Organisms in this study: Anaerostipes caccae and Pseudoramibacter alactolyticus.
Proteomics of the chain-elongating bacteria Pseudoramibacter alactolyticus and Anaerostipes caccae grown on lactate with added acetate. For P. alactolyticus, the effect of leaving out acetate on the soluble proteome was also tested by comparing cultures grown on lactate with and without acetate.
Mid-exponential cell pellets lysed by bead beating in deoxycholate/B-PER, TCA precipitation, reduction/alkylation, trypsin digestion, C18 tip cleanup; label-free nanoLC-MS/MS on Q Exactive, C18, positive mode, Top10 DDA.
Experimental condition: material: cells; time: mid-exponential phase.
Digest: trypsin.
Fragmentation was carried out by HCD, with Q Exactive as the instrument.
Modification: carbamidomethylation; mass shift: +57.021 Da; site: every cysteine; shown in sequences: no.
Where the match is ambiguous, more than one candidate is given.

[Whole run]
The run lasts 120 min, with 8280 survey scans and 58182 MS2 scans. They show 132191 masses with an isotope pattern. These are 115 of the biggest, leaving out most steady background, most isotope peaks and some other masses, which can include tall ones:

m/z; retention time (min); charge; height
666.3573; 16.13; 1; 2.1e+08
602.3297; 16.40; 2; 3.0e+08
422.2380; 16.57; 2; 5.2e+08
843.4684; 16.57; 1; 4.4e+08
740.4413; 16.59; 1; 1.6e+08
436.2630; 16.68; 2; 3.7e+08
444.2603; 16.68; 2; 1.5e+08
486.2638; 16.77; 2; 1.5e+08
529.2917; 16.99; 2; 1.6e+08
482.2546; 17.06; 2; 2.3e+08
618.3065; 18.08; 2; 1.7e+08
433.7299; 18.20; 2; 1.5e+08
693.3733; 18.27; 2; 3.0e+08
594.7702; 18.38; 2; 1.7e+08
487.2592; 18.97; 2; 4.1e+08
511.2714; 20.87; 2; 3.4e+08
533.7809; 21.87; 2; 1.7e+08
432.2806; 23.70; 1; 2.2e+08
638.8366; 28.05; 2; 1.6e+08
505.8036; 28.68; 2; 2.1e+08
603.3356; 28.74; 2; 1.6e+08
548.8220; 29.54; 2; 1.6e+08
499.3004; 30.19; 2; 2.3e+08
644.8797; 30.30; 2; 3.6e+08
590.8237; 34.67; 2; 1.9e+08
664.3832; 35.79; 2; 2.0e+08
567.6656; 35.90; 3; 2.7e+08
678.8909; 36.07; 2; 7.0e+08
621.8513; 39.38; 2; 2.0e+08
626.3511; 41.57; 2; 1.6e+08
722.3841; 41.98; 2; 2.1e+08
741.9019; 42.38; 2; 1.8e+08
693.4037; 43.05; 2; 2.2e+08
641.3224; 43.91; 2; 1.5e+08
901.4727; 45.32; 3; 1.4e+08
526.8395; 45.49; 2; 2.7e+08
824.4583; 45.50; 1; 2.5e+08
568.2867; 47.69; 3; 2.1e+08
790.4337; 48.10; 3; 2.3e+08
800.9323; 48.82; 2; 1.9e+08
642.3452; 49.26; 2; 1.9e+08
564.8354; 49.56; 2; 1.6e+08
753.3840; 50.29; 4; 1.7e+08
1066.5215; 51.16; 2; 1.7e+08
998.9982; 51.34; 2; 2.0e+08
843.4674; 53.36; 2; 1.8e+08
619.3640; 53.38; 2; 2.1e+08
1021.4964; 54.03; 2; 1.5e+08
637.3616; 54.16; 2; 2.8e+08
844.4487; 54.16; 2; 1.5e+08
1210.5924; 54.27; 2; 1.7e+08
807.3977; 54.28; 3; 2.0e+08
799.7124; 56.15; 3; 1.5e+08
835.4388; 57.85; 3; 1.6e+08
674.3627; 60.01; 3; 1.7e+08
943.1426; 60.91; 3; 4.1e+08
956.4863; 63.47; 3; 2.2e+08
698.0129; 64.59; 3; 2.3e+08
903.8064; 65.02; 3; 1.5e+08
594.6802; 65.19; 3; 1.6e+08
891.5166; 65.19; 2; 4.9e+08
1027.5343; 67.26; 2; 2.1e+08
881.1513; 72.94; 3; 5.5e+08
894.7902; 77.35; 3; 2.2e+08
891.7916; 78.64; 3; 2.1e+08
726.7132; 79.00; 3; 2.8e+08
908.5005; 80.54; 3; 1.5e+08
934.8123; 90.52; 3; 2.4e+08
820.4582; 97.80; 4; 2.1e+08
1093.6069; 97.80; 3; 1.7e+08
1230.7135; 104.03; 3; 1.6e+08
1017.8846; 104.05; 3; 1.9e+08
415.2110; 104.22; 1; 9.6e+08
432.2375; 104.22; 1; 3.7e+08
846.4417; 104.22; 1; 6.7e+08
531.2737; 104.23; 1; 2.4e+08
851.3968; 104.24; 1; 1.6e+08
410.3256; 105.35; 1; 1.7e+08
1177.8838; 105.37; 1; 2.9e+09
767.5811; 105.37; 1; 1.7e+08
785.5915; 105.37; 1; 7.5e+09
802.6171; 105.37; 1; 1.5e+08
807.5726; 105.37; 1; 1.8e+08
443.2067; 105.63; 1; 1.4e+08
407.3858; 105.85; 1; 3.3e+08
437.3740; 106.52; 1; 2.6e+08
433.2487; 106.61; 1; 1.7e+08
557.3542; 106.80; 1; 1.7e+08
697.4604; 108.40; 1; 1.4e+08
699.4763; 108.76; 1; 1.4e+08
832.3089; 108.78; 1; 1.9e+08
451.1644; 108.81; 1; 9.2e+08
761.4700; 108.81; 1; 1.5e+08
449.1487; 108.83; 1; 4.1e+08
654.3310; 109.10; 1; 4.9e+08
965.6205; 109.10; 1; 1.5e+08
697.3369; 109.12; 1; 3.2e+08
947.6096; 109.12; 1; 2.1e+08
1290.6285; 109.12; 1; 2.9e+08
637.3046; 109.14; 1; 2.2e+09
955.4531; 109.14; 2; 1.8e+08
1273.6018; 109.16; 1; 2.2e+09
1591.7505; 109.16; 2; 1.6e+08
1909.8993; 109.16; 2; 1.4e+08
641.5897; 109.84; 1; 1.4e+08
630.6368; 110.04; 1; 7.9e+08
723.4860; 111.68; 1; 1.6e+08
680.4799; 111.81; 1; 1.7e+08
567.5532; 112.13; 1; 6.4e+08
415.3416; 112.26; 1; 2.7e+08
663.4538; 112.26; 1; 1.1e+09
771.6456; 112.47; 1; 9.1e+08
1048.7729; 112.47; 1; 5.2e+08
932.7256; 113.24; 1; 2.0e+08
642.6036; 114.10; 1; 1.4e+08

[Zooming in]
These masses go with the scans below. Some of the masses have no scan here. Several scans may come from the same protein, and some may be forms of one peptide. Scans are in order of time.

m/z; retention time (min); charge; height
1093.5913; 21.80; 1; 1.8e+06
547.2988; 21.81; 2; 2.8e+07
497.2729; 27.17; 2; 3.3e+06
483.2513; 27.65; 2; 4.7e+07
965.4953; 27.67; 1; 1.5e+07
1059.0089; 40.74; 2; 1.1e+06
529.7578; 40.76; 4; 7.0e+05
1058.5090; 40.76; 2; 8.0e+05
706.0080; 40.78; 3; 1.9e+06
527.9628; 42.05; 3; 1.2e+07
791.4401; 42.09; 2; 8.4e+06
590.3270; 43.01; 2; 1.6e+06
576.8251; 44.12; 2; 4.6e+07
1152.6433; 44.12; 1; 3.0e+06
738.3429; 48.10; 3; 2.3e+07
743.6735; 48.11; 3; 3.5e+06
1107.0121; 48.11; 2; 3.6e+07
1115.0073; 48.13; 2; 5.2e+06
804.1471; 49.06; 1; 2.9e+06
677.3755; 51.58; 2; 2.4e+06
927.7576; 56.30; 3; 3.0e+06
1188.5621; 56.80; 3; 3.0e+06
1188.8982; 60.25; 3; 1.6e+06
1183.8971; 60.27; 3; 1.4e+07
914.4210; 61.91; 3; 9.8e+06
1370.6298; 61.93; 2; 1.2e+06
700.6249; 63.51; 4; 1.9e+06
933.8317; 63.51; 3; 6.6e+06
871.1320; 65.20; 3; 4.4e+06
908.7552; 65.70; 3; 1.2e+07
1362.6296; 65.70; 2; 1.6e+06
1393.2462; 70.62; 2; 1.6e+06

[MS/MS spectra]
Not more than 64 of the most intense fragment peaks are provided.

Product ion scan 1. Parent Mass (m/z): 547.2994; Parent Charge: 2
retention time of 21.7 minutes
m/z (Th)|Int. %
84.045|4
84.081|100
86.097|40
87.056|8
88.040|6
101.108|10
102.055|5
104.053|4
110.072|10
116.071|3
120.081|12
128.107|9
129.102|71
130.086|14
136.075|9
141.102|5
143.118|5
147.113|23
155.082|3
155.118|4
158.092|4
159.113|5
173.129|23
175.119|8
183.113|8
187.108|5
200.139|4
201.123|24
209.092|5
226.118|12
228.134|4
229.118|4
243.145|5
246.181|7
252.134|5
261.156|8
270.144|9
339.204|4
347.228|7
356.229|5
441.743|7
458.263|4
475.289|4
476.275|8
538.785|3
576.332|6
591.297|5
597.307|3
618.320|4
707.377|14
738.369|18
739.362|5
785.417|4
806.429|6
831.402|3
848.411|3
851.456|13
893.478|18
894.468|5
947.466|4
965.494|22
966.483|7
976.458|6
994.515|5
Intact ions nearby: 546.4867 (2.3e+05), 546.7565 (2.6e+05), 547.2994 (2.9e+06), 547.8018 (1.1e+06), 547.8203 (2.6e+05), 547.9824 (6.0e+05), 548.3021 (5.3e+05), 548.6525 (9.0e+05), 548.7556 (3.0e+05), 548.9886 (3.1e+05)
Fragment assignments: 147.113 [y1]; 246.181 [y2]; 347.228 [y3]; 476.275 [y4]; 591.297 [y5]; 738.369 [y6]; 851.456 [y7]; 965.494 [y8]; 243.145 [b2]; 356.229 [b3]; 618.320 [b5]; 848.411 [b7]; 129.102 [y1-H2O]; 130.086 [y1-NH3]; 458.263 [y4-H2O]; 226.118 [b2-NH3]; 339.204 [b3-NH3]; 101.108 [a1]; 538.785 [prec-NH3++]; 84.045 [imm E-H2O]; 84.081 [imm K-NH3]; 86.097 [imm L/I]; 87.056 [imm N]; 88.040 [imm D]; 102.055 [imm E]; 120.081 [imm F]
Top candidate: KNIFDETVK (confident)
Source protein: Pyruvate:ferredoxin oxidoreductase (nifJ, E6MEU9)

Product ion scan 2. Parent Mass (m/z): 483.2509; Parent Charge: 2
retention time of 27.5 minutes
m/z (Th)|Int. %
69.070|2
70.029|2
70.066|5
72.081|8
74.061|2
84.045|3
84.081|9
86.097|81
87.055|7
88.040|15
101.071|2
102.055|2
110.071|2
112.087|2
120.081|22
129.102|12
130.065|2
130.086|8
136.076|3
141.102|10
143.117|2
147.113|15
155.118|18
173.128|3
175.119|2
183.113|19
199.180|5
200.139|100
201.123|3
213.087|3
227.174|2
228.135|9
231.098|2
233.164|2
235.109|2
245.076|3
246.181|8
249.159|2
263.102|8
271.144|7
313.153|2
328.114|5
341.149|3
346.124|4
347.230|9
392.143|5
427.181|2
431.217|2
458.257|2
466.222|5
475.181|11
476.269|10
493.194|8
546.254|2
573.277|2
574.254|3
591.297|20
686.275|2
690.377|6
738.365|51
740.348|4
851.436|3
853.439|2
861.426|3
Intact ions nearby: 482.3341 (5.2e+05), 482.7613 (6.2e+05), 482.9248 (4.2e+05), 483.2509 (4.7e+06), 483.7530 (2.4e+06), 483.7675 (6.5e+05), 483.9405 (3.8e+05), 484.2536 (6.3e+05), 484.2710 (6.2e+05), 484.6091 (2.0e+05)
Compared with scan 1, this peptide measures about 128.10 Da lighter. Recurring here: scan 1's y1, y2, y3, y4, y5 and y6. Shifted by that mass: scan 1's b3 to 228.135 (b2 here).
Fragment assignments: 147.113 [y1]; 246.181 [y2]; 347.230 [y3]; 476.269 [y4]; 591.297 [y5]; 738.365 [y6]; 228.135 [b2]; 129.102 [y1-H2O]; 130.086 [y1-NH3]; 458.257 [y4-H2O]; 87.055 [a1]; 200.139 [a2]; 173.128 [TV-CO internal]; 183.113 [TV-H2O internal]; 201.123 [TV internal]; 213.087 [ET-H2O internal]; 231.098 [ET internal]; 235.109 [FD-CO internal]; 245.076 [DE internal]; 263.102 [FD internal]; 328.114 [DET-H2O internal]; 346.124 [DET internal]; 392.143 [FDE internal]; 493.194 [FDET internal]; 72.081 [imm V]; 74.061 [imm T]; 84.045 [imm E-H2O]; 84.081 [imm K-NH3]; 86.097 [imm L/I]; 88.040 [imm D]; 102.055 [imm E]; 120.081 [imm F]
Top candidate: NIFDETVK (confident)
Source protein: Pyruvate:ferredoxin oxidoreductase (nifJ, E6MEU9)

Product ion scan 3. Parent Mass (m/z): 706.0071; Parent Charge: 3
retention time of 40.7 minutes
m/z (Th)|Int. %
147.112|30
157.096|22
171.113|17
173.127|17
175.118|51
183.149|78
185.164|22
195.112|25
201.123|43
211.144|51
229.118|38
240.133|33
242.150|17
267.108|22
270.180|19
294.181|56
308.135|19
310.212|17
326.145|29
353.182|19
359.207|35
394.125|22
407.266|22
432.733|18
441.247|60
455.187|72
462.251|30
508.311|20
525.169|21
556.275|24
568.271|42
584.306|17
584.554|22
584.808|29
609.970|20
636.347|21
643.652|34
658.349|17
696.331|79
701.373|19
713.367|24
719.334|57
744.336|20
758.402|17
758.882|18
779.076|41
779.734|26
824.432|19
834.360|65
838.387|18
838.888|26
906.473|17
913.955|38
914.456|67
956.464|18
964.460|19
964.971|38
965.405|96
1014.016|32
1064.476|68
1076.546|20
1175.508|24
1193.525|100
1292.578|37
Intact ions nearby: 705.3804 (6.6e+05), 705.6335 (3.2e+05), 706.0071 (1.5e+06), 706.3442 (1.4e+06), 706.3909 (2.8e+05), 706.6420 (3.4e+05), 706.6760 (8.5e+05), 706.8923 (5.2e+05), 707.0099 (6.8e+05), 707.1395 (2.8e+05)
Fragment assignments: 147.112 [y1]; 294.181 [y2]; 441.247 [y3]; 556.275 [y4]; 719.334 [y5]; 834.360 [y6]; 965.405 [y7]; 1064.476 [y8]; 1193.525 [y9]; 1292.578 [y10]; 964.460 [y15++]; 326.145 [b3]; 455.187 [b4]; 568.271 [b5]; 696.331 [b6]; 824.432 [b7]; 462.251 [b8++]; 838.387 [b14++]; 1175.508 [y9-H2O]; 308.135 [b3-H2O]; 906.473 [b8-NH3]; 201.123 [VE-CO internal]; 229.118 [VE internal]; 242.150 [IQ internal]; 267.108 [HE internal]; 394.125 [DYD internal]; 838.888 [b14++ isotope]
Top candidate: TSHEIQKVEVMDYDFFK (confident)
Source protein: Pyruvate:ferredoxin oxidoreductase (nifJ, E6MEU9)

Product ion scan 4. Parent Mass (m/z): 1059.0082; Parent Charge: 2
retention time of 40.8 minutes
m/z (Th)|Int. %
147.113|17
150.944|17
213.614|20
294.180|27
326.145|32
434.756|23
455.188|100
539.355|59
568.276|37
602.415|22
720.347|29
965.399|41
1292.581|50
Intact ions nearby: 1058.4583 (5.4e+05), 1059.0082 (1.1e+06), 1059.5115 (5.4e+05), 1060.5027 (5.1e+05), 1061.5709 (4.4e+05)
Fragment assignments: 147.113 [y1]; 294.180 [y2]; 965.399 [y7]; 1292.581 [y10]; 326.145 [b3]; 455.188 [b4]; 568.276 [b5]
Top candidate: TSHEIQKVEVMDYDFFK with an M+1 precursor (fairly confident)
Source protein: Pyruvate:ferredoxin oxidoreductase (nifJ, E6MEU9)

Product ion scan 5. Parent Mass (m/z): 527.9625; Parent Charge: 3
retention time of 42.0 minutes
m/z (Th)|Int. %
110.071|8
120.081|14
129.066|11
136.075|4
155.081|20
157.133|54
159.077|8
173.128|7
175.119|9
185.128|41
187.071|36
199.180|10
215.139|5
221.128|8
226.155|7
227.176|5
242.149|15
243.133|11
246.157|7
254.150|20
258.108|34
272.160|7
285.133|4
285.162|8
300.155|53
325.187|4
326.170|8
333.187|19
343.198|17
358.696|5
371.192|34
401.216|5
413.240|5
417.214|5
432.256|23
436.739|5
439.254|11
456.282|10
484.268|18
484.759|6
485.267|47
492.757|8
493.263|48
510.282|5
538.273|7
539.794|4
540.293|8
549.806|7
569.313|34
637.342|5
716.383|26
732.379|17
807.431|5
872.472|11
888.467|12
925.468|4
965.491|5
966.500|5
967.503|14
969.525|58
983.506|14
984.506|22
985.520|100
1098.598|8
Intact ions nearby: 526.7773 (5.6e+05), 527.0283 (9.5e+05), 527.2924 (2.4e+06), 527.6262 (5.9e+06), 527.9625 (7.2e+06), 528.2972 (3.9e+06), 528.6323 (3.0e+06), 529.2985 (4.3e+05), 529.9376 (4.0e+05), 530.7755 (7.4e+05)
Fragment assignments: 175.119 [y1]; 246.157 [y2]; 333.187 [y3]; 432.256 [y4]; 569.313 [y5]; 285.162 [y5++]; 716.383 [y6]; 358.696 [y6++]; 872.472 [y8]; 436.739 [y8++]; 985.520 [y9]; 493.263 [y9++]; 1098.598 [y10]; 549.806 [y10++]; 185.128 [b2]; 242.149 [b3]; 371.192 [b4]; 967.503 [y9-H2O]; 157.133 [a2]; 343.198 [a4]; 129.066 [AG internal]; 159.077 [SA internal]; 187.071 [GE internal]; 199.180 [LL-CO internal]; 215.139 [EL-CO internal]; 227.176 [LL internal]; 243.133 [EL internal]; 258.108 [AGE internal]; 285.133 [FH internal]; 300.155 [GEL internal]; 413.240 [GELL internal]; 417.214 [P[Oxidation]GVF internal]; 110.071 [imm H]; 120.081 [imm F]
Top candidate: IAGELLP[Oxidation]GVFHVSAR (leaning)
Source protein: Pyruvate:ferredoxin oxidoreductase (nifJ, E6MEU9), if the peptide is right

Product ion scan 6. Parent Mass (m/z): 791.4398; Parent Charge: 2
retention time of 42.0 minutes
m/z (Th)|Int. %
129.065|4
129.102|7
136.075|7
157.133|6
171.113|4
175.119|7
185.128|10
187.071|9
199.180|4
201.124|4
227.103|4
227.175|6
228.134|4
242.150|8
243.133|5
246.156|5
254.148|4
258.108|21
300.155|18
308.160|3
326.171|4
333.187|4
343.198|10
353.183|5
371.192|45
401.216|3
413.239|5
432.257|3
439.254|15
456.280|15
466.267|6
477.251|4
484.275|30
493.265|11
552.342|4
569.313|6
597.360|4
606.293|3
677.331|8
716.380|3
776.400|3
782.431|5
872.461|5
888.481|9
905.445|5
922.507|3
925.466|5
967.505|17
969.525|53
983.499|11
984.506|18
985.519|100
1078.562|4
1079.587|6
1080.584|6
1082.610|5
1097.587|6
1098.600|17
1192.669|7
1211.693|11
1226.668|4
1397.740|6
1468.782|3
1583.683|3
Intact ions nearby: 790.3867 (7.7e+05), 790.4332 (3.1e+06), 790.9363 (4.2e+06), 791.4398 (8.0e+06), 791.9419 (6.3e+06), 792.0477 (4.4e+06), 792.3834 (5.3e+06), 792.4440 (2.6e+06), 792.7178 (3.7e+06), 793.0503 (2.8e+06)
Fragment assignments: 175.119 [y1]; 246.156 [y2]; 333.187 [y3]; 432.257 [y4]; 569.313 [y5]; 716.380 [y6]; 872.461 [y8]; 985.519 [y9]; 493.265 [y9++]; 1098.600 [y10]; 1211.693 [y11]; 1397.740 [y13]; 1468.782 [y14]; 185.128 [b2]; 242.150 [b3]; 371.192 [b4]; 484.275 [b5]; 597.360 [b6]; 967.505 [y9-H2O]; 1080.584 [y10-H2O]; 353.183 [b4-H2O]; 466.267 [b5-H2O]; 157.133 [a2]; 343.198 [a4]; 456.280 [a5]; 782.431 [prec-H2O++]; 129.065 [AG internal]; 187.071 [GE internal]; 199.180 [LL-CO internal]; 227.175 [LL internal]; 243.133 [EL internal]; 258.108 [AGE internal]; 300.155 [GEL internal]; 413.239 [GELL internal]
Top candidate: IAGELLP[Oxidation]GVFHVSAR (leaning)
Source protein: Pyruvate:ferredoxin oxidoreductase (nifJ, E6MEU9), if the peptide is right

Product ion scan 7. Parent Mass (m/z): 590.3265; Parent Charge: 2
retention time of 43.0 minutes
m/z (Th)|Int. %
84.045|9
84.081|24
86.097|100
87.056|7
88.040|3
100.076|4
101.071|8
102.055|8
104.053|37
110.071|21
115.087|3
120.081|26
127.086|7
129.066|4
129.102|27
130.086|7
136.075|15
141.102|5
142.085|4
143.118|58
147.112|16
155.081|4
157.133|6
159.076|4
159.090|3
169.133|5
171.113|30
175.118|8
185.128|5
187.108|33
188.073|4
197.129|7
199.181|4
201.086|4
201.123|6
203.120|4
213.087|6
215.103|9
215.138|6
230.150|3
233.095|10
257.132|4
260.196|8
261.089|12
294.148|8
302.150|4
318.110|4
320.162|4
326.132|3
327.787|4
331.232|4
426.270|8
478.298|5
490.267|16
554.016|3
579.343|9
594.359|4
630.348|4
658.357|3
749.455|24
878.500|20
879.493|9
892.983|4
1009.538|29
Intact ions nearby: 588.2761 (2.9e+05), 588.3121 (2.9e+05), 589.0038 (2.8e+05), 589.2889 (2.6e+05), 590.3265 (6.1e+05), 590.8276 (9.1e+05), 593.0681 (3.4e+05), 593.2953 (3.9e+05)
Fragment assignments: 147.112 [y1]; 260.196 [y2]; 331.232 [y3]; 478.298 [y4]; 579.343 [y5]; 749.455 [y7]; 878.500 [y8]; 1009.538 [y9]; 171.113 [b2]; 302.150 [b3]; 129.102 [y1-H2O]; 130.086 [y1-NH3]; 143.118 [a2]; 157.133 [AL-CO internal]; 185.128 [AL internal]; 197.129 [IT-H2O internal]; 215.138 [IT internal]; 233.095 [ME-CO internal]; 261.089 [ME internal]; 318.110 [MEG internal]; 320.162 [TFA internal]; 84.045 [imm E-H2O]; 84.081 [imm K-NH3]; 86.097 [imm L/I]; 102.055 [imm E]; 104.053 [imm M]; 120.081 [imm F]
Top candidate: AVMEGITFALK (confident)
Source protein: Xylulose kinase (xylB, E6MJL9)

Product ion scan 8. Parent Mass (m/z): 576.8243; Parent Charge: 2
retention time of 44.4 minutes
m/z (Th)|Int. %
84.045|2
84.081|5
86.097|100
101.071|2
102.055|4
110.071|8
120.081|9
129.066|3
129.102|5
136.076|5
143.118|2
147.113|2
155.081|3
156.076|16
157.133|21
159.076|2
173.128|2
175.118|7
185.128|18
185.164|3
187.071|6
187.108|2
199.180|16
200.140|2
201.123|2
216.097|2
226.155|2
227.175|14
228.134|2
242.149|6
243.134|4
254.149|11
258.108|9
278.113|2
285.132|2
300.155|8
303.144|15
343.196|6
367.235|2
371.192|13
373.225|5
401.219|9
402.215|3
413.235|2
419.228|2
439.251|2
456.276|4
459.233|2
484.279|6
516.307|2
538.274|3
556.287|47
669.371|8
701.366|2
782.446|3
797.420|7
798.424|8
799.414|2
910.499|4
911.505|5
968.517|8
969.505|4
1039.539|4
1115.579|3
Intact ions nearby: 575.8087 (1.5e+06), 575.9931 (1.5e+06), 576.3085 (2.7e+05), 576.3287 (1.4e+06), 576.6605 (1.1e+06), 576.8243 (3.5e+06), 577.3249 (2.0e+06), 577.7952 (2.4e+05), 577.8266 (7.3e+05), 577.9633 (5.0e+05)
Fragment assignments: 156.076 [y1]; 303.144 [y2]; 402.215 [y3]; 459.233 [y4]; 556.287 [y5]; 669.371 [y6]; 911.505 [y8]; 968.517 [y9]; 185.128 [b2]; 242.149 [b3]; 371.192 [b4]; 484.279 [b5]; 285.132 [y2-H2O]; 157.133 [a2]; 343.196 [a4]; 101.071 [AG-CO internal]; 129.066 [AG internal]; 155.081 [PG internal]; 159.076 [GE-CO internal]; 187.071 [GE internal]; 199.180 [LL-CO internal]; 227.175 [LL internal]; 243.134 [EL internal]; 254.149 [PGV internal]; 258.108 [AGE internal]; 300.155 [GEL internal]; 367.235 [LPGV internal]; 401.219 [PGVF internal]; 84.045 [imm E-H2O]; 86.097 [imm L/I]; 102.055 [imm E]; 110.071 [imm H]; 120.081 [imm F]
Top candidate: IAGELLPGVFH (confident)
Source protein: Pyruvate:ferredoxin oxidoreductase (nifJ, E6MEU9)

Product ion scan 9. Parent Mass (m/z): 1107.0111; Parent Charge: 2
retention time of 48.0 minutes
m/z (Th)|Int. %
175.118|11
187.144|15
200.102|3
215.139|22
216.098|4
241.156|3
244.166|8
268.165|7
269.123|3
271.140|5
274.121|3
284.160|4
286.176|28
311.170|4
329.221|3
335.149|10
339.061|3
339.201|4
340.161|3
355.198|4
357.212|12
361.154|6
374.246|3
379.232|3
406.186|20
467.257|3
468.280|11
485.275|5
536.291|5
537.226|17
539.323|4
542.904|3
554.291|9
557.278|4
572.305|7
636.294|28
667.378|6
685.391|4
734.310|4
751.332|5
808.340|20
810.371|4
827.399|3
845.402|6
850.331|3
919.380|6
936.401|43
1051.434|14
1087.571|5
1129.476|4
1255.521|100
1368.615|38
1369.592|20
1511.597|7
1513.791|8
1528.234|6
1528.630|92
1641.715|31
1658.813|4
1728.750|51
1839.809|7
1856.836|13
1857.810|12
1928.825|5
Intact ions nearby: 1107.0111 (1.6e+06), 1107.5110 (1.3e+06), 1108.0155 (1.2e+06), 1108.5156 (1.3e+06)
Fragment assignments: 175.118 [y1]; 335.149 [y2]; 406.186 [y3]; 537.226 [y4]; 636.294 [y5]; 751.332 [y6]; 808.340 [y7]; 936.401 [y8]; 1051.434 [y9]; 1255.521 [y11]; 1368.615 [y12]; 1528.630 [y13]; 1641.715 [y14]; 1728.750 [y15]; 215.139 [b2]; 286.176 [b3]; 357.212 [b4]; 485.275 [b5]; 572.305 [b6]; 685.391 [b7]; 919.380 [y8-NH3]; 1511.597 [y13-NH3]; 268.165 [b3-H2O]; 339.201 [b4-H2O]; 467.257 [b5-H2O]; 554.291 [b6-H2O]; 667.378 [b7-H2O]; 827.399 [b8-H2O]; 1087.571 [b10-H2O]; 187.144 [a2]; 329.221 [a4]; 200.102 [AQ internal]; 216.098 [QS internal]; 271.140 [AAQ internal]; 274.121 [LC internal]; 361.154 [SLC internal]
Top candidate: TLAAQSLCIFGDQGDVMACR (confident)
Source protein: Pyruvate:ferredoxin oxidoreductase (nifJ, E6MEU9)

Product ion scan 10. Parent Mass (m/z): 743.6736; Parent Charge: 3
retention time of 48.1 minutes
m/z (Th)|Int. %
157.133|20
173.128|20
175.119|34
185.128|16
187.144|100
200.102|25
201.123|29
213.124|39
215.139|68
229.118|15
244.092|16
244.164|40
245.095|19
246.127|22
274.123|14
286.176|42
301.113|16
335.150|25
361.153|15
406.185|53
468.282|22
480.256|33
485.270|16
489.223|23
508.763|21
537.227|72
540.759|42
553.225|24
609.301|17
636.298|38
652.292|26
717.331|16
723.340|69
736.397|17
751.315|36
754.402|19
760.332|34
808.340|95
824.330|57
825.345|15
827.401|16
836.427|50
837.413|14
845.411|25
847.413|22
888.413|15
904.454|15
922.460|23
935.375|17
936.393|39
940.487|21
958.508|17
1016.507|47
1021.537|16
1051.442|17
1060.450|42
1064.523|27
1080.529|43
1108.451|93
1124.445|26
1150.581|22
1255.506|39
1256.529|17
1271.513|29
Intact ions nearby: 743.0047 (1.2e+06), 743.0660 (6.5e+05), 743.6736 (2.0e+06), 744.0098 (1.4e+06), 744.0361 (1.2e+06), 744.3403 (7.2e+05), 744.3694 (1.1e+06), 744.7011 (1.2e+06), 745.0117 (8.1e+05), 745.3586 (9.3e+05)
Against scan 9, this peptide measures about 15.99 Da heavier. The peaks in common include that scan's b2, b3, b5, y1, y2 and y3. Moved by the same mass: that scan's y4 to 553.225, y5 to 652.292, y7 to 824.330, y11 to 1271.513.
Fragment assignments: 175.119 [y1]; 335.150 [y2]; 406.185 [y3]; 553.225 [y4]; 652.292 [y5]; 824.330 [y7]; 1124.445 [y10]; 1271.513 [y11]; 215.139 [b2]; 286.176 [b3]; 485.270 [b5]; 845.411 [b8]; 958.508 [b9]; 489.223 [y4-CH4SO]; 935.375 [y8-NH3]; 1060.450 [y10-CH4SO]; 827.401 [b8-H2O]; 940.487 [b9-H2O]; 187.144 [a2]; 301.113 [GDQ internal]; 361.153 [SLC internal]
Top candidate: TLAAQSLCIFGDQGDVM[Oxidation]ACR (confident)
Source protein: Pyruvate:ferredoxin oxidoreductase (nifJ, E6MEU9)

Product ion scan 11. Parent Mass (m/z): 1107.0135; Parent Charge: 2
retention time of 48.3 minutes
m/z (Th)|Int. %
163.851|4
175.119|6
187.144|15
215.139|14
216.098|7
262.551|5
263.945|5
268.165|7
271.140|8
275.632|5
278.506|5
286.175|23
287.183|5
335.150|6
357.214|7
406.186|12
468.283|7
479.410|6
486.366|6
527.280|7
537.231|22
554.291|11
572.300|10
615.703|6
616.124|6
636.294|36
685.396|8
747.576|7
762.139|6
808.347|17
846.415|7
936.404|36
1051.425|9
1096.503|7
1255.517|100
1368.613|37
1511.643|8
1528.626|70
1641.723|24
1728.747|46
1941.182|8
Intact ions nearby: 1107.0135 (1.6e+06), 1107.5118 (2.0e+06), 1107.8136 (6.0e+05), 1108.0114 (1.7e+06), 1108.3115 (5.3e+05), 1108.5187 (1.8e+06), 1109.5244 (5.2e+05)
The same precursor as scan 9 and at about the same time. Recurring here: scan 9's y7, y8, y9, y11, y12, y13, y14 and y15.
Fragment assignments: 175.119 [y1]; 335.150 [y2]; 406.186 [y3]; 537.231 [y4]; 636.294 [y5]; 808.347 [y7]; 936.404 [y8]; 1051.425 [y9]; 1255.517 [y11]; 1368.613 [y12]; 1528.626 [y13]; 1641.723 [y14]; 1728.747 [y15]; 215.139 [b2]; 286.175 [b3]; 357.214 [b4]; 572.300 [b6]; 685.396 [b7]; 268.165 [b3-H2O]; 554.291 [b6-H2O]; 187.144 [a2]; 216.098 [QS internal]; 271.140 [AAQ internal]
Top candidate: TLAAQSLCIFGDQGDVMACR (confident)
Source protein: Pyruvate:ferredoxin oxidoreductase (nifJ, E6MEU9)

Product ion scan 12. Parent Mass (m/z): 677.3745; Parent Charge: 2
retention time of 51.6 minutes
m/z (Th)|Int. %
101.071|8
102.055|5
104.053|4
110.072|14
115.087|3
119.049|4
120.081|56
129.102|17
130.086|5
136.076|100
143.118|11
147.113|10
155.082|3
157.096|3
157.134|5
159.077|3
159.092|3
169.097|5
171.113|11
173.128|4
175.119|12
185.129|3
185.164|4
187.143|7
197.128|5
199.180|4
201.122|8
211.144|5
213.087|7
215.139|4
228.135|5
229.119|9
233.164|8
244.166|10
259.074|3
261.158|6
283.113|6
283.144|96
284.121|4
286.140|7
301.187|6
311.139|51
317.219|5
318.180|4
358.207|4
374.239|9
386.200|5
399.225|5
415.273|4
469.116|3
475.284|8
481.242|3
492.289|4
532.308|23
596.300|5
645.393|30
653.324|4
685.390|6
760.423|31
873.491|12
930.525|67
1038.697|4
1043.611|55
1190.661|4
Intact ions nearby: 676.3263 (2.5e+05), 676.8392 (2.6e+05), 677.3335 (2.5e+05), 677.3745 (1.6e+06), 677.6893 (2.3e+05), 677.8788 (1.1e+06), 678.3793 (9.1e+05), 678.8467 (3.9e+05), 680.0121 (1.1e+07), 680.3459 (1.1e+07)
Fragment assignments: 147.113 [y1]; 317.219 [y3]; 374.239 [y4]; 475.284 [y5]; 532.308 [y6]; 645.393 [y7]; 760.423 [y8]; 873.491 [y9]; 930.525 [y10]; 1043.611 [y11]; 1190.661 [y12]; 311.139 [b2]; 481.242 [b4]; 129.102 [y1-H2O]; 130.086 [y1-NH3]; 283.144 [a2]; 143.118 [LG-CO internal]; 159.077 [GT internal]; 171.113 [LG internal]; 201.122 [LD-CO internal]; 228.135 [GGI internal]; 229.119 [LD internal]; 233.164 [FL-CO internal]; 261.158 [FL internal]; 286.140 [GLD internal]; 318.180 [FLG internal]; 399.225 [LGLD internal]; 120.081 [imm F]; 136.076 [imm Y]
Top candidate: YFLGLDLGTGGIK (confident)
Source protein: Xylulose kinase (xylB, E6MJL9)

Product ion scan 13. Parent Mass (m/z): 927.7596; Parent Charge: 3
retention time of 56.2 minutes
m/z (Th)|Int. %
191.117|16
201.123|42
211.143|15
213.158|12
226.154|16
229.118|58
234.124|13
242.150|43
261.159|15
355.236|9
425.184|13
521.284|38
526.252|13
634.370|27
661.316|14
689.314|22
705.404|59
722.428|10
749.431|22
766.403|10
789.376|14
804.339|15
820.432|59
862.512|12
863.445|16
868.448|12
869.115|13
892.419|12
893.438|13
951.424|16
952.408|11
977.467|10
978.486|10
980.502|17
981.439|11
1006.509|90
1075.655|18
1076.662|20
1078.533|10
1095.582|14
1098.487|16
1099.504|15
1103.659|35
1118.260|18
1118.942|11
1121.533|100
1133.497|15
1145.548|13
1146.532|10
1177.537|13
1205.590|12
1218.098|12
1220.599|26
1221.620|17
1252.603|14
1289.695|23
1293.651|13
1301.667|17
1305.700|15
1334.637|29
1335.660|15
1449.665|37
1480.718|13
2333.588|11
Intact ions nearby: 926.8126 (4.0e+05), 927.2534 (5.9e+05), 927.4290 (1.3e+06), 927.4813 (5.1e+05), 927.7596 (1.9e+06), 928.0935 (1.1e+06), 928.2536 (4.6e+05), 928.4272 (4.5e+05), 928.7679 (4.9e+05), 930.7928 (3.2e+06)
Fragment assignments: 521.284 [y4]; 634.370 [y5]; 705.404 [y6]; 820.432 [y7]; 1006.509 [y8]; 1121.533 [y9]; 1220.599 [y10]; 1334.637 [y11]; 1449.665 [y12]; 229.118 [b2]; 526.252 [b5-CH4SO]; 689.314 [b6-CH4SO]; 804.339 [b7-CH4SO]; 201.123 [a2]; 242.150 [IQ internal]
Top candidate: VEVM[Oxidation]DYDFFK[Acetyl]DNVDWDAIQAFR (fairly confident)
Source protein: Pyruvate:ferredoxin oxidoreductase (nifJ, E6MEU9)

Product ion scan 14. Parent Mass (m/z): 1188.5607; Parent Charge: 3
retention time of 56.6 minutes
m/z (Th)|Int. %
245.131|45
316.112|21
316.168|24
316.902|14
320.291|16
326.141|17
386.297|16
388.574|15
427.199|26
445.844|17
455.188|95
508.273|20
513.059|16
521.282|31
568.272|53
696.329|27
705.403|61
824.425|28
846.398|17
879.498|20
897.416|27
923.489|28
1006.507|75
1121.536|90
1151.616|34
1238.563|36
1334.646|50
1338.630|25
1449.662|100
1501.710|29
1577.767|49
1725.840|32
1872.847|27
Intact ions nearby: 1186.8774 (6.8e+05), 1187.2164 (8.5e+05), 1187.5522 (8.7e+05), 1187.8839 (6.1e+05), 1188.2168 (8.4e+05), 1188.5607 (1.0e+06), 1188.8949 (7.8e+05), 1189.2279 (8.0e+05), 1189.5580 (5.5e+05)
Fragment assignments: 521.282 [y4]; 705.403 [y6]; 1006.507 [y8]; 1121.536 [y9]; 1334.646 [y11]; 1449.662 [y12]; 1577.767 [y13]; 455.188 [b4]; 568.272 [b5]; 696.329 [b6]; 824.425 [b7]; 923.489 [b8]
Top candidate: TSHEIQKVEVM[Oxidation]DYDFFKDNVDWDAIQAFR with an M+1 precursor (confident)
Source protein: Pyruvate:ferredoxin oxidoreductase (nifJ, E6MEU9)

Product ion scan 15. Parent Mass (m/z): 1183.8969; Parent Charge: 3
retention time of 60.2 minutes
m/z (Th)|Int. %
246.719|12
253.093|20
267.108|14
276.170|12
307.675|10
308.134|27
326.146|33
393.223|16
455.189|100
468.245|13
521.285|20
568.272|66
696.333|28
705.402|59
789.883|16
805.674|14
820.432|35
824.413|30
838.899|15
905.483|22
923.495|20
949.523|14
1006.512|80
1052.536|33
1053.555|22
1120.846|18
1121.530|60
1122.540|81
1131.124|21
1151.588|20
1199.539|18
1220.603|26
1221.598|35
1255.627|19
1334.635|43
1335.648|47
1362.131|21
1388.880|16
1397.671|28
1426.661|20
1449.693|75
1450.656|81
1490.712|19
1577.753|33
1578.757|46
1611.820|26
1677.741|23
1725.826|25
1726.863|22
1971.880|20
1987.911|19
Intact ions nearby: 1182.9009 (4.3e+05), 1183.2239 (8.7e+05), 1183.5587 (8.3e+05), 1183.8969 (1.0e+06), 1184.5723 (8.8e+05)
Fragment assignments: 393.223 [y3]; 521.285 [y4]; 705.402 [y6]; 820.432 [y7]; 1006.512 [y8]; 1121.530 [y9]; 1220.603 [y10]; 1335.648 [y11]; 1450.656 [y12]; 1578.757 [y13]; 789.883 [y13++]; 1725.826 [y14]; 1987.911 [y16]; 1426.661 [y23++]; 1490.712 [y24++]; 326.146 [b3]; 455.189 [b4]; 568.272 [b5]; 696.333 [b6]; 824.413 [b7]; 923.495 [b8]; 1052.536 [b9]; 1151.588 [b10]; 1397.671 [b12]; 308.134 [b3-H2O]; 905.483 [b8-H2O]; 267.108 [HE internal]; 276.170 [FK internal]; 1122.540 [y9 isotope]; 1221.598 [y10 isotope]
Top candidate: TSHEIQKVEVMDYDFFKDN[Deamidated]VDWDAIQAFR with an M+2 precursor (fairly confident)
Source protein: Pyruvate:ferredoxin oxidoreductase (nifJ, E6MEU9)

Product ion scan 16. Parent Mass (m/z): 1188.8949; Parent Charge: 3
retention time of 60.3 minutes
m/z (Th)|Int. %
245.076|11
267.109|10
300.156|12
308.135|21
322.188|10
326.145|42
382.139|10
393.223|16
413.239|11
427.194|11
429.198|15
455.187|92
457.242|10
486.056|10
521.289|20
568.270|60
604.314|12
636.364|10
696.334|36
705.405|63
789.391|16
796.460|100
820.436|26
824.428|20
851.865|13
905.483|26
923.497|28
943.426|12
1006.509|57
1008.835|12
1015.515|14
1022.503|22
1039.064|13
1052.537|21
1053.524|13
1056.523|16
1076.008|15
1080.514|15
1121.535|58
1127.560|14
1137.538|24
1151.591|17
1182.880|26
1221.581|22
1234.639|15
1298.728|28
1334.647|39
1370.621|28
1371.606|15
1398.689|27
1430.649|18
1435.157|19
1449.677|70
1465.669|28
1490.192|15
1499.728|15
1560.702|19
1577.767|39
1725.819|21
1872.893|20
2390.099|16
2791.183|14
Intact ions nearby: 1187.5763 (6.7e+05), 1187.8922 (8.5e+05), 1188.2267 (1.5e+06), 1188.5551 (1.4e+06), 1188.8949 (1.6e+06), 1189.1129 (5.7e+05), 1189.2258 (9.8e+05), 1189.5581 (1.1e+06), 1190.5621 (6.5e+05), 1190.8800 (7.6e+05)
Fragment assignments: 322.188 [y2]; 393.223 [y3]; 521.289 [y4]; 705.405 [y6]; 820.436 [y7]; 1006.509 [y8]; 1121.535 [y9]; 1334.647 [y11]; 1449.677 [y12]; 1577.767 [y13]; 789.391 [y13++]; 326.145 [b3]; 455.187 [b4]; 568.270 [b5]; 696.334 [b6]; 824.428 [b7]; 923.497 [b8]; 1052.537 [b9]; 1151.591 [b10]; 1221.581 [b20++]; 308.135 [b3-H2O]; 905.483 [b8-H2O]; 1234.639 [b11-CH4SO]; 427.194 [a4]; 267.109 [HE internal]; 300.156 [DAI internal]; 457.242 [KDNV internal]
Top candidate: TSHEIQKVEVM[Oxidation]DYDFFKDNVDWDAIQAFR with an M+2 precursor (confident)
Source protein: Pyruvate:ferredoxin oxidoreductase (nifJ, E6MEU9)

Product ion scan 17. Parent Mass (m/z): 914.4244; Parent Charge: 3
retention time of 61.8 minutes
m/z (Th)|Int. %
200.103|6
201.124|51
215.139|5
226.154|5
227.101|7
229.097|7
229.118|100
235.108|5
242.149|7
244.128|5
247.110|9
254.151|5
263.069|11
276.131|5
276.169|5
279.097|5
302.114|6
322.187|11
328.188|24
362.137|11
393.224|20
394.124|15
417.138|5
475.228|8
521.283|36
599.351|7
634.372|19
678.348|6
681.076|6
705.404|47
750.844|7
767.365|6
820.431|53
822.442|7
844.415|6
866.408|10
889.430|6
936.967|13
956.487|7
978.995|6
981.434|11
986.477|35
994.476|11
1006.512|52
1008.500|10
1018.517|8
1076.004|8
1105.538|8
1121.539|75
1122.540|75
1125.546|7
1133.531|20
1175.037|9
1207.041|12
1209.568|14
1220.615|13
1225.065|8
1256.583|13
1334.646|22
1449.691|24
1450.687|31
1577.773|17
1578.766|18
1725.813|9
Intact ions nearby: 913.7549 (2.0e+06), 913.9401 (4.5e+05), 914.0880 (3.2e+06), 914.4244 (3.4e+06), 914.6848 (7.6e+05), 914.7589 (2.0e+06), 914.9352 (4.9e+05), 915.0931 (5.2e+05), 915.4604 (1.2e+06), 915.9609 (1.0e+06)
Fragment assignments: 322.187 [y2]; 393.224 [y3]; 521.283 [y4]; 634.372 [y5]; 705.404 [y6]; 820.431 [y7]; 1006.512 [y8]; 1121.539 [y9]; 1220.615 [y10]; 1334.646 [y11]; 1449.691 [y12]; 1577.773 [y13]; 229.118 [b2]; 328.188 [b3]; 475.228 [b4]; 201.124 [a2]; 200.103 [QA internal]; 242.149 [IQ internal]; 244.128 [KD internal]; 247.110 [VM[Oxidation] internal]; 263.069 [M[Oxidation]D internal]; 276.169 [FK internal]; 279.097 [DY internal]; 302.114 [DW internal]; 362.137 [VM[Oxidation]D internal]; 394.124 [DYD internal]; 417.138 [DWD internal]; 1122.540 [y9 isotope]; 1450.687 [y12 isotope]; 1578.766 [y13 isotope]
Top candidate: VEVM[Oxidation]DYDFFKDNVDWDAIQAFR with an M+2 precursor (fairly confident)
Source protein: Pyruvate:ferredoxin oxidoreductase (nifJ, E6MEU9)

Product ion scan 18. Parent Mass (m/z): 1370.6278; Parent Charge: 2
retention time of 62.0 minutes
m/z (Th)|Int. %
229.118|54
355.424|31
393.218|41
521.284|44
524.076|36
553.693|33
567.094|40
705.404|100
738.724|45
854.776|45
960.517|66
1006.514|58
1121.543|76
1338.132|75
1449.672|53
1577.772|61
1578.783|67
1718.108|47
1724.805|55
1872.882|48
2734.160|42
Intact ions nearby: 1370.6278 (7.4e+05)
Fragment assignments: 393.218 [y3]; 521.284 [y4]; 705.404 [y6]; 1006.514 [y8]; 1121.543 [y9]; 1449.672 [y12]; 1577.772 [y13]; 229.118 [b2]; 1338.132 [prec-CH4SO++]; 1578.783 [y13 isotope]
Top candidate: VEVM[Oxidation]DYDFFKDNVDWDAIQAFR with an M+1 precursor (fairly confident)
Source protein: Pyruvate:ferredoxin oxidoreductase (nifJ, E6MEU9)

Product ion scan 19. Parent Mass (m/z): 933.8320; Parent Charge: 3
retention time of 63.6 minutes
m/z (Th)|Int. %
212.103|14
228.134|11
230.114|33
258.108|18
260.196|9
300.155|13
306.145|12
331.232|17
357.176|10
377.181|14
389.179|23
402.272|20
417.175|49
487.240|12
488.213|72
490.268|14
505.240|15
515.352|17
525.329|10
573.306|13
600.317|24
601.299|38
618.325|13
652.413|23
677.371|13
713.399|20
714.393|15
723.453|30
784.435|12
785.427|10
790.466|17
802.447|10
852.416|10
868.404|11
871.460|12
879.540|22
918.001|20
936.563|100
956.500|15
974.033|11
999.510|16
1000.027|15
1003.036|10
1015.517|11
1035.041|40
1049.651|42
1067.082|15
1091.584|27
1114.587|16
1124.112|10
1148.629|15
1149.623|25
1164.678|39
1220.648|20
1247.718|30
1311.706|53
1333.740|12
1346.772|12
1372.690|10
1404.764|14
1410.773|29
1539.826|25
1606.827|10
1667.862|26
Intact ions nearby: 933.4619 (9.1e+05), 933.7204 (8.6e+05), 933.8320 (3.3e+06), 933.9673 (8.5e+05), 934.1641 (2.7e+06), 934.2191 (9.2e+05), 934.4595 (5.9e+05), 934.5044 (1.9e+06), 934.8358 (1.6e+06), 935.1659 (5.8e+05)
Fragment assignments: 260.196 [y2]; 331.232 [y3]; 402.272 [y4]; 515.352 [y5]; 652.413 [y6]; 723.453 [y7]; 879.540 [y9]; 936.563 [y10]; 1049.651 [y11]; 525.329 [y11++]; 1164.678 [y12]; 1311.706 [y13]; 1410.773 [y14]; 1539.826 [y15]; 1667.862 [y16]; 999.510 [y20++]; 1035.041 [y21++]; 1091.584 [y22++]; 230.114 [b2]; 505.240 [b5]; 618.325 [b6]; 802.447 [b8]; 1247.718 [y13-CH4SO]; 1346.772 [y14-CH4SO]; 1003.036 [y21-CH4SO++]; 212.103 [b2-H2O]; 417.175 [b4-NH3]; 487.240 [b5-H2O]; 488.213 [b5-NH3]; 600.317 [b6-H2O]; 601.299 [b6-NH3]; 713.399 [b7-H2O]; 714.393 [b7-NH3]; 784.435 [b8-H2O]; 785.427 [b8-NH3]; 871.460 [b9-H2O]; 1015.517 [b11-H2O]; 1114.587 [b12-H2O]; 1372.690 [b14-NH3]; 228.134 [VQ internal]; 258.108 [QE internal]; 306.145 [TGF internal]; 357.176 [VQE internal]; 377.181 [TGFA internal]
Top candidate: QTGFALLASGSVQEVM[Oxidation]DIGGVAHLAAIK (confident)
Source protein: Pyruvate:ferredoxin oxidoreductase (nifJ, E6MEU9)

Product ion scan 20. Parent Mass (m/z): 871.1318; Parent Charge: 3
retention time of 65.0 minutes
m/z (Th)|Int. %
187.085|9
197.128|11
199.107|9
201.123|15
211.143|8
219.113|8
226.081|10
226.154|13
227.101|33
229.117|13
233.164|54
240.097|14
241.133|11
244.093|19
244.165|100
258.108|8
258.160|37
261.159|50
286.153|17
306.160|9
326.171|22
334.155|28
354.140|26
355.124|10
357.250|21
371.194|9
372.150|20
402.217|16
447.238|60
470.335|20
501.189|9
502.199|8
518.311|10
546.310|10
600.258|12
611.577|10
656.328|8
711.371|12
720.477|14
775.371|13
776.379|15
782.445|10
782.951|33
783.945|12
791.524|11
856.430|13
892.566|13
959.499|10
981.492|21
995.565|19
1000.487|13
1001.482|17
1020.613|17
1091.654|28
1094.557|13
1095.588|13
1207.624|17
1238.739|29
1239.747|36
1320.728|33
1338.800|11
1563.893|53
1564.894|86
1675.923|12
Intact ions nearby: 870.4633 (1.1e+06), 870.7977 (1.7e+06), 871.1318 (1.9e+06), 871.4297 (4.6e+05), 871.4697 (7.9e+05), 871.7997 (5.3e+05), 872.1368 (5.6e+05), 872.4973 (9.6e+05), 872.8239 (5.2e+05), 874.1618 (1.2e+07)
Fragment assignments: 244.165 [y2]; 357.250 [y3]; 470.335 [y4]; 720.477 [y6]; 791.524 [y7]; 892.566 [y8]; 1020.613 [y9]; 1091.654 [y10]; 1238.739 [y11]; 1563.893 [y14]; 782.445 [y14++]; 261.159 [b2]; 447.238 [b3]; 546.310 [b4]; 226.154 [y2-H2O]; 1675.923 [y15-NH3]; 959.499 [y17-NH3++]; 233.164 [a2]; 518.311 [a4]; 326.171 [PEV internal]; 354.140 [EQN-H2O internal]; 372.150 [EQN internal]; 782.951 [y14++ isotope]; 1239.747 [y11 isotope]; 1564.894 [y14 isotope]
Top candidate: IFWVEQNEPEVFAQTAHILLPK with an M+2 precursor (fairly confident)
Source protein: Xylulose kinase (xylB, E6MJL9)

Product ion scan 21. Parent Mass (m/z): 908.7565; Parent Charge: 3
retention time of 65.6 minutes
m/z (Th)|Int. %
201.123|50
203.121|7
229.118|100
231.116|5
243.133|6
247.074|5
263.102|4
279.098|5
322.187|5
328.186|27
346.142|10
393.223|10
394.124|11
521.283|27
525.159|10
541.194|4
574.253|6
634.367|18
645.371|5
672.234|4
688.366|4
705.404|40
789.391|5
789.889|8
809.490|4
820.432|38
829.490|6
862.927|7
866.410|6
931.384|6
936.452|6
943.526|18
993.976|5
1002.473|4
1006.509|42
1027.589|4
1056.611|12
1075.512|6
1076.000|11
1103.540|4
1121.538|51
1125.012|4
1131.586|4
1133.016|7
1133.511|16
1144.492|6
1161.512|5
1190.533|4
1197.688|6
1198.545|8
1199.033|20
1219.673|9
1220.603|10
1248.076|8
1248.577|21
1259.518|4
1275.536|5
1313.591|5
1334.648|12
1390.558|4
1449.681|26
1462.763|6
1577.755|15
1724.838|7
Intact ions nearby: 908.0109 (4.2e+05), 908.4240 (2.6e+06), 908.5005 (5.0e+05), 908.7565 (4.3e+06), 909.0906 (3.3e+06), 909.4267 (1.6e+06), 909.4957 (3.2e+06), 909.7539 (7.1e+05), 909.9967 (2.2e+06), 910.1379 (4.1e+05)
Fragment assignments: 322.187 [y2]; 393.223 [y3]; 521.283 [y4]; 634.367 [y5]; 705.404 [y6]; 820.432 [y7]; 1006.509 [y8]; 1121.538 [y9]; 1220.603 [y10]; 1334.648 [y11]; 1449.681 [y12]; 1577.755 [y13]; 789.391 [y13++]; 1724.838 [y14]; 862.927 [y14++]; 936.452 [y15++]; 993.976 [y16++]; 1075.512 [y17++]; 1133.016 [y18++]; 1198.545 [y19++]; 1248.076 [y20++]; 229.118 [b2]; 328.186 [b3]; 574.253 [b5]; 201.123 [a2]; 203.121 [VM-CO internal]; 231.116 [VM internal]; 247.074 [MD internal]; 263.102 [DF internal]; 279.098 [DY internal]; 346.142 [VMD internal]; 394.124 [DYD internal]; 541.194 [DYDF internal]; 789.889 [y13++ isotope]; 1133.511 [y18++ isotope]; 1248.577 [y20++ isotope]
Top candidate: VEVMDYDFFKDNVDWDAIQAFR with an M+1 precursor (confident)
Source protein: Pyruvate:ferredoxin oxidoreductase (nifJ, E6MEU9)

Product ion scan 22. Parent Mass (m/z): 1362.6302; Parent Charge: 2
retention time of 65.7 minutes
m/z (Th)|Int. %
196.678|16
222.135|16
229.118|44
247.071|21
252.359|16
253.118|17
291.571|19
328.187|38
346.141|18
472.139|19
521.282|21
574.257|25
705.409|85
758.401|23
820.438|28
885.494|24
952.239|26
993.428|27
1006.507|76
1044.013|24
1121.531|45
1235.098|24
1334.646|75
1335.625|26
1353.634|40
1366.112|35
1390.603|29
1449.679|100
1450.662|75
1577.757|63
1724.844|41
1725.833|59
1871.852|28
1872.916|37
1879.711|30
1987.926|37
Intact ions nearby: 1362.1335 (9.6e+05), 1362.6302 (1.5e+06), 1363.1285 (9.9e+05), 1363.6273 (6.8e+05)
Fragment assignments: 521.282 [y4]; 705.409 [y6]; 820.438 [y7]; 1006.507 [y8]; 1121.531 [y9]; 1334.646 [y11]; 1449.679 [y12]; 1577.757 [y13]; 1724.844 [y14]; 229.118 [b2]; 328.187 [b3]; 574.257 [b5]; 1353.634 [prec-NH3++]; 346.141 [VMD internal]; 1725.833 [y14 isotope]
Top candidate: VEVMDYDFFKDNVDWDAIQAFR with an M+1 precursor (confident)
Source protein: Pyruvate:ferredoxin oxidoreductase (nifJ, E6MEU9)

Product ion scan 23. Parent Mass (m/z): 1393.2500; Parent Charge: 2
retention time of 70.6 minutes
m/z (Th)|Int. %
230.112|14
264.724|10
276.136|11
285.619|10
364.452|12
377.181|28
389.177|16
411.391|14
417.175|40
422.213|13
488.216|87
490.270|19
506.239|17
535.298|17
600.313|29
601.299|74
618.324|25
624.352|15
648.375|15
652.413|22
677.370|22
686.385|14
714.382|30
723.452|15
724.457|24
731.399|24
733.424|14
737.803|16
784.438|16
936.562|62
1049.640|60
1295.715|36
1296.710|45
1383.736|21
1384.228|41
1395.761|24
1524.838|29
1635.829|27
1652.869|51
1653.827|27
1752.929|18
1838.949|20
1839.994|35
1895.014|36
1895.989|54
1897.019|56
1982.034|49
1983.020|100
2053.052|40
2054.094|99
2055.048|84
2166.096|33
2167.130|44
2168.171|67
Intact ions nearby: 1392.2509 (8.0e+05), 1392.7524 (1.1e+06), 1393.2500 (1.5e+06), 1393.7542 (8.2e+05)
Fragment assignments: 652.413 [y6]; 723.452 [y7]; 936.562 [y10]; 1049.640 [y11]; 1295.715 [y13]; 1895.014 [y19]; 1982.034 [y20]; 2053.052 [y21]; 230.112 [b2]; 618.324 [b6]; 731.399 [b7]; 417.175 [b4-NH3]; 488.216 [b5-NH3]; 600.313 [b6-H2O]; 601.299 [b6-NH3]; 714.382 [b7-NH3]; 784.438 [b8-H2O]; 1383.736 [prec-NH3++]; 276.136 [GFA internal]; 377.181 [TGFA internal]; 724.457 [y7 isotope]; 1296.710 [y13 isotope]; 1384.228 [prec-NH3++ isotope]
Top candidate: QTGFALLASGSVQEVMDIGGVAHLAAIK with an M+2 precursor (tentative); QTGFALLASGSVQ[Deamidated]EVMDIGGVAHLAAIK with an M+1 precursor (doubtful)
The 1 Da shift has two readings: isotope or deamidation.
Source protein: Pyruvate:ferredoxin oxidoreductase (nifJ, E6MEU9)

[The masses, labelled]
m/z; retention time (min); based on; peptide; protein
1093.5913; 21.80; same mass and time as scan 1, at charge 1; KNIFDETVK; nifJ
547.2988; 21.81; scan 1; KNIFDETVK; nifJ
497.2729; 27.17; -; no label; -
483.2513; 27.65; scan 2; NIFDETVK; nifJ
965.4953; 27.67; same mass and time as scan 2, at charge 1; NIFDETVK; nifJ
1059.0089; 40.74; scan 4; TSHEIQKVEVMDYDFFK with an M+1 precursor; nifJ
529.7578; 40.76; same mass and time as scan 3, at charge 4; TSHEIQKVEVMDYDFFK; nifJ
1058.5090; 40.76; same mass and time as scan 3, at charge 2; TSHEIQKVEVMDYDFFK; nifJ
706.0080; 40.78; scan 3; TSHEIQKVEVMDYDFFK; nifJ
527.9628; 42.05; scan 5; IAGELLP[Oxidation]GVFHVSAR (uncertain); nifJ, if the peptide is right
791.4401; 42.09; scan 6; IAGELLP[Oxidation]GVFHVSAR (uncertain); nifJ, if the peptide is right
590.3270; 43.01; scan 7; AVMEGITFALK; xylB
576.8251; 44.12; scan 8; IAGELLPGVFH; nifJ
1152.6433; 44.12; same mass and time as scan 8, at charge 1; IAGELLPGVFH; nifJ
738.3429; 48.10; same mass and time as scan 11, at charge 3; TLAAQSLCIFGDQGDVMACR; nifJ
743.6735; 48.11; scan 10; TLAAQSLCIFGDQGDVM[Oxidation]ACR; nifJ
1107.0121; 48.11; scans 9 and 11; TLAAQSLCIFGDQGDVMACR; nifJ
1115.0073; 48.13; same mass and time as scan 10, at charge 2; TLAAQSLCIFGDQGDVM[Oxidation]ACR; nifJ
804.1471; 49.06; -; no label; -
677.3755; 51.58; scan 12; YFLGLDLGTGGIK; xylB
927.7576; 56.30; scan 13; VEVM[Oxidation]DYDFFK[Acetyl]DNVDWDAIQAFR; nifJ
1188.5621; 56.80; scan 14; TSHEIQKVEVM[Oxidation]DYDFFKDNVDWDAIQAFR with an M+1 precursor; nifJ
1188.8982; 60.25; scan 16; TSHEIQKVEVM[Oxidation]DYDFFKDNVDWDAIQAFR with an M+2 precursor; nifJ
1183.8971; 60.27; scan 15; TSHEIQKVEVMDYDFFKDN[Deamidated]VDWDAIQAFR with an M+2 precursor; nifJ
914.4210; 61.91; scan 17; VEVM[Oxidation]DYDFFKDNVDWDAIQAFR with an M+2 precursor; nifJ
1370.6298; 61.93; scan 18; VEVM[Oxidation]DYDFFKDNVDWDAIQAFR with an M+1 precursor; nifJ
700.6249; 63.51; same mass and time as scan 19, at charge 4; QTGFALLASGSVQEVM[Oxidation]DIGGVAHLAAIK; nifJ
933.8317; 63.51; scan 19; QTGFALLASGSVQEVM[Oxidation]DIGGVAHLAAIK; nifJ
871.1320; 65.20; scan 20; IFWVEQNEPEVFAQTAHILLPK with an M+2 precursor; xylB
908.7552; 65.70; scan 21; VEVMDYDFFKDNVDWDAIQAFR with an M+1 precursor; nifJ
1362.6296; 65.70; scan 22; VEVMDYDFFKDNVDWDAIQAFR with an M+1 precursor; nifJ
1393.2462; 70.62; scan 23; QTGFALLASGSVQEVMDIGGVAHLAAIK with an M+2 precursor (uncertain); nifJ

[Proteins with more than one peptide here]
- Scans 1, 2, 3, 4, 8, 9, 10, 11, 13, 14, 15, 16, 17, 18, 19, 21, 22 and 23: 8 peptides of Pyruvate:ferredoxin oxidoreductase (nifJ, E6MEU9). These scans cover residues 54-62, 105-115, 120-167 and 181-209 of its 1175 residues. Scans 5 and 6 may belong here too.
- Scans 7, 12 and 20: 3 peptides of Xylulose kinase (xylB, E6MJL9). These scans cover residues 24-36, 159-180 and 394-404 of its 524 residues.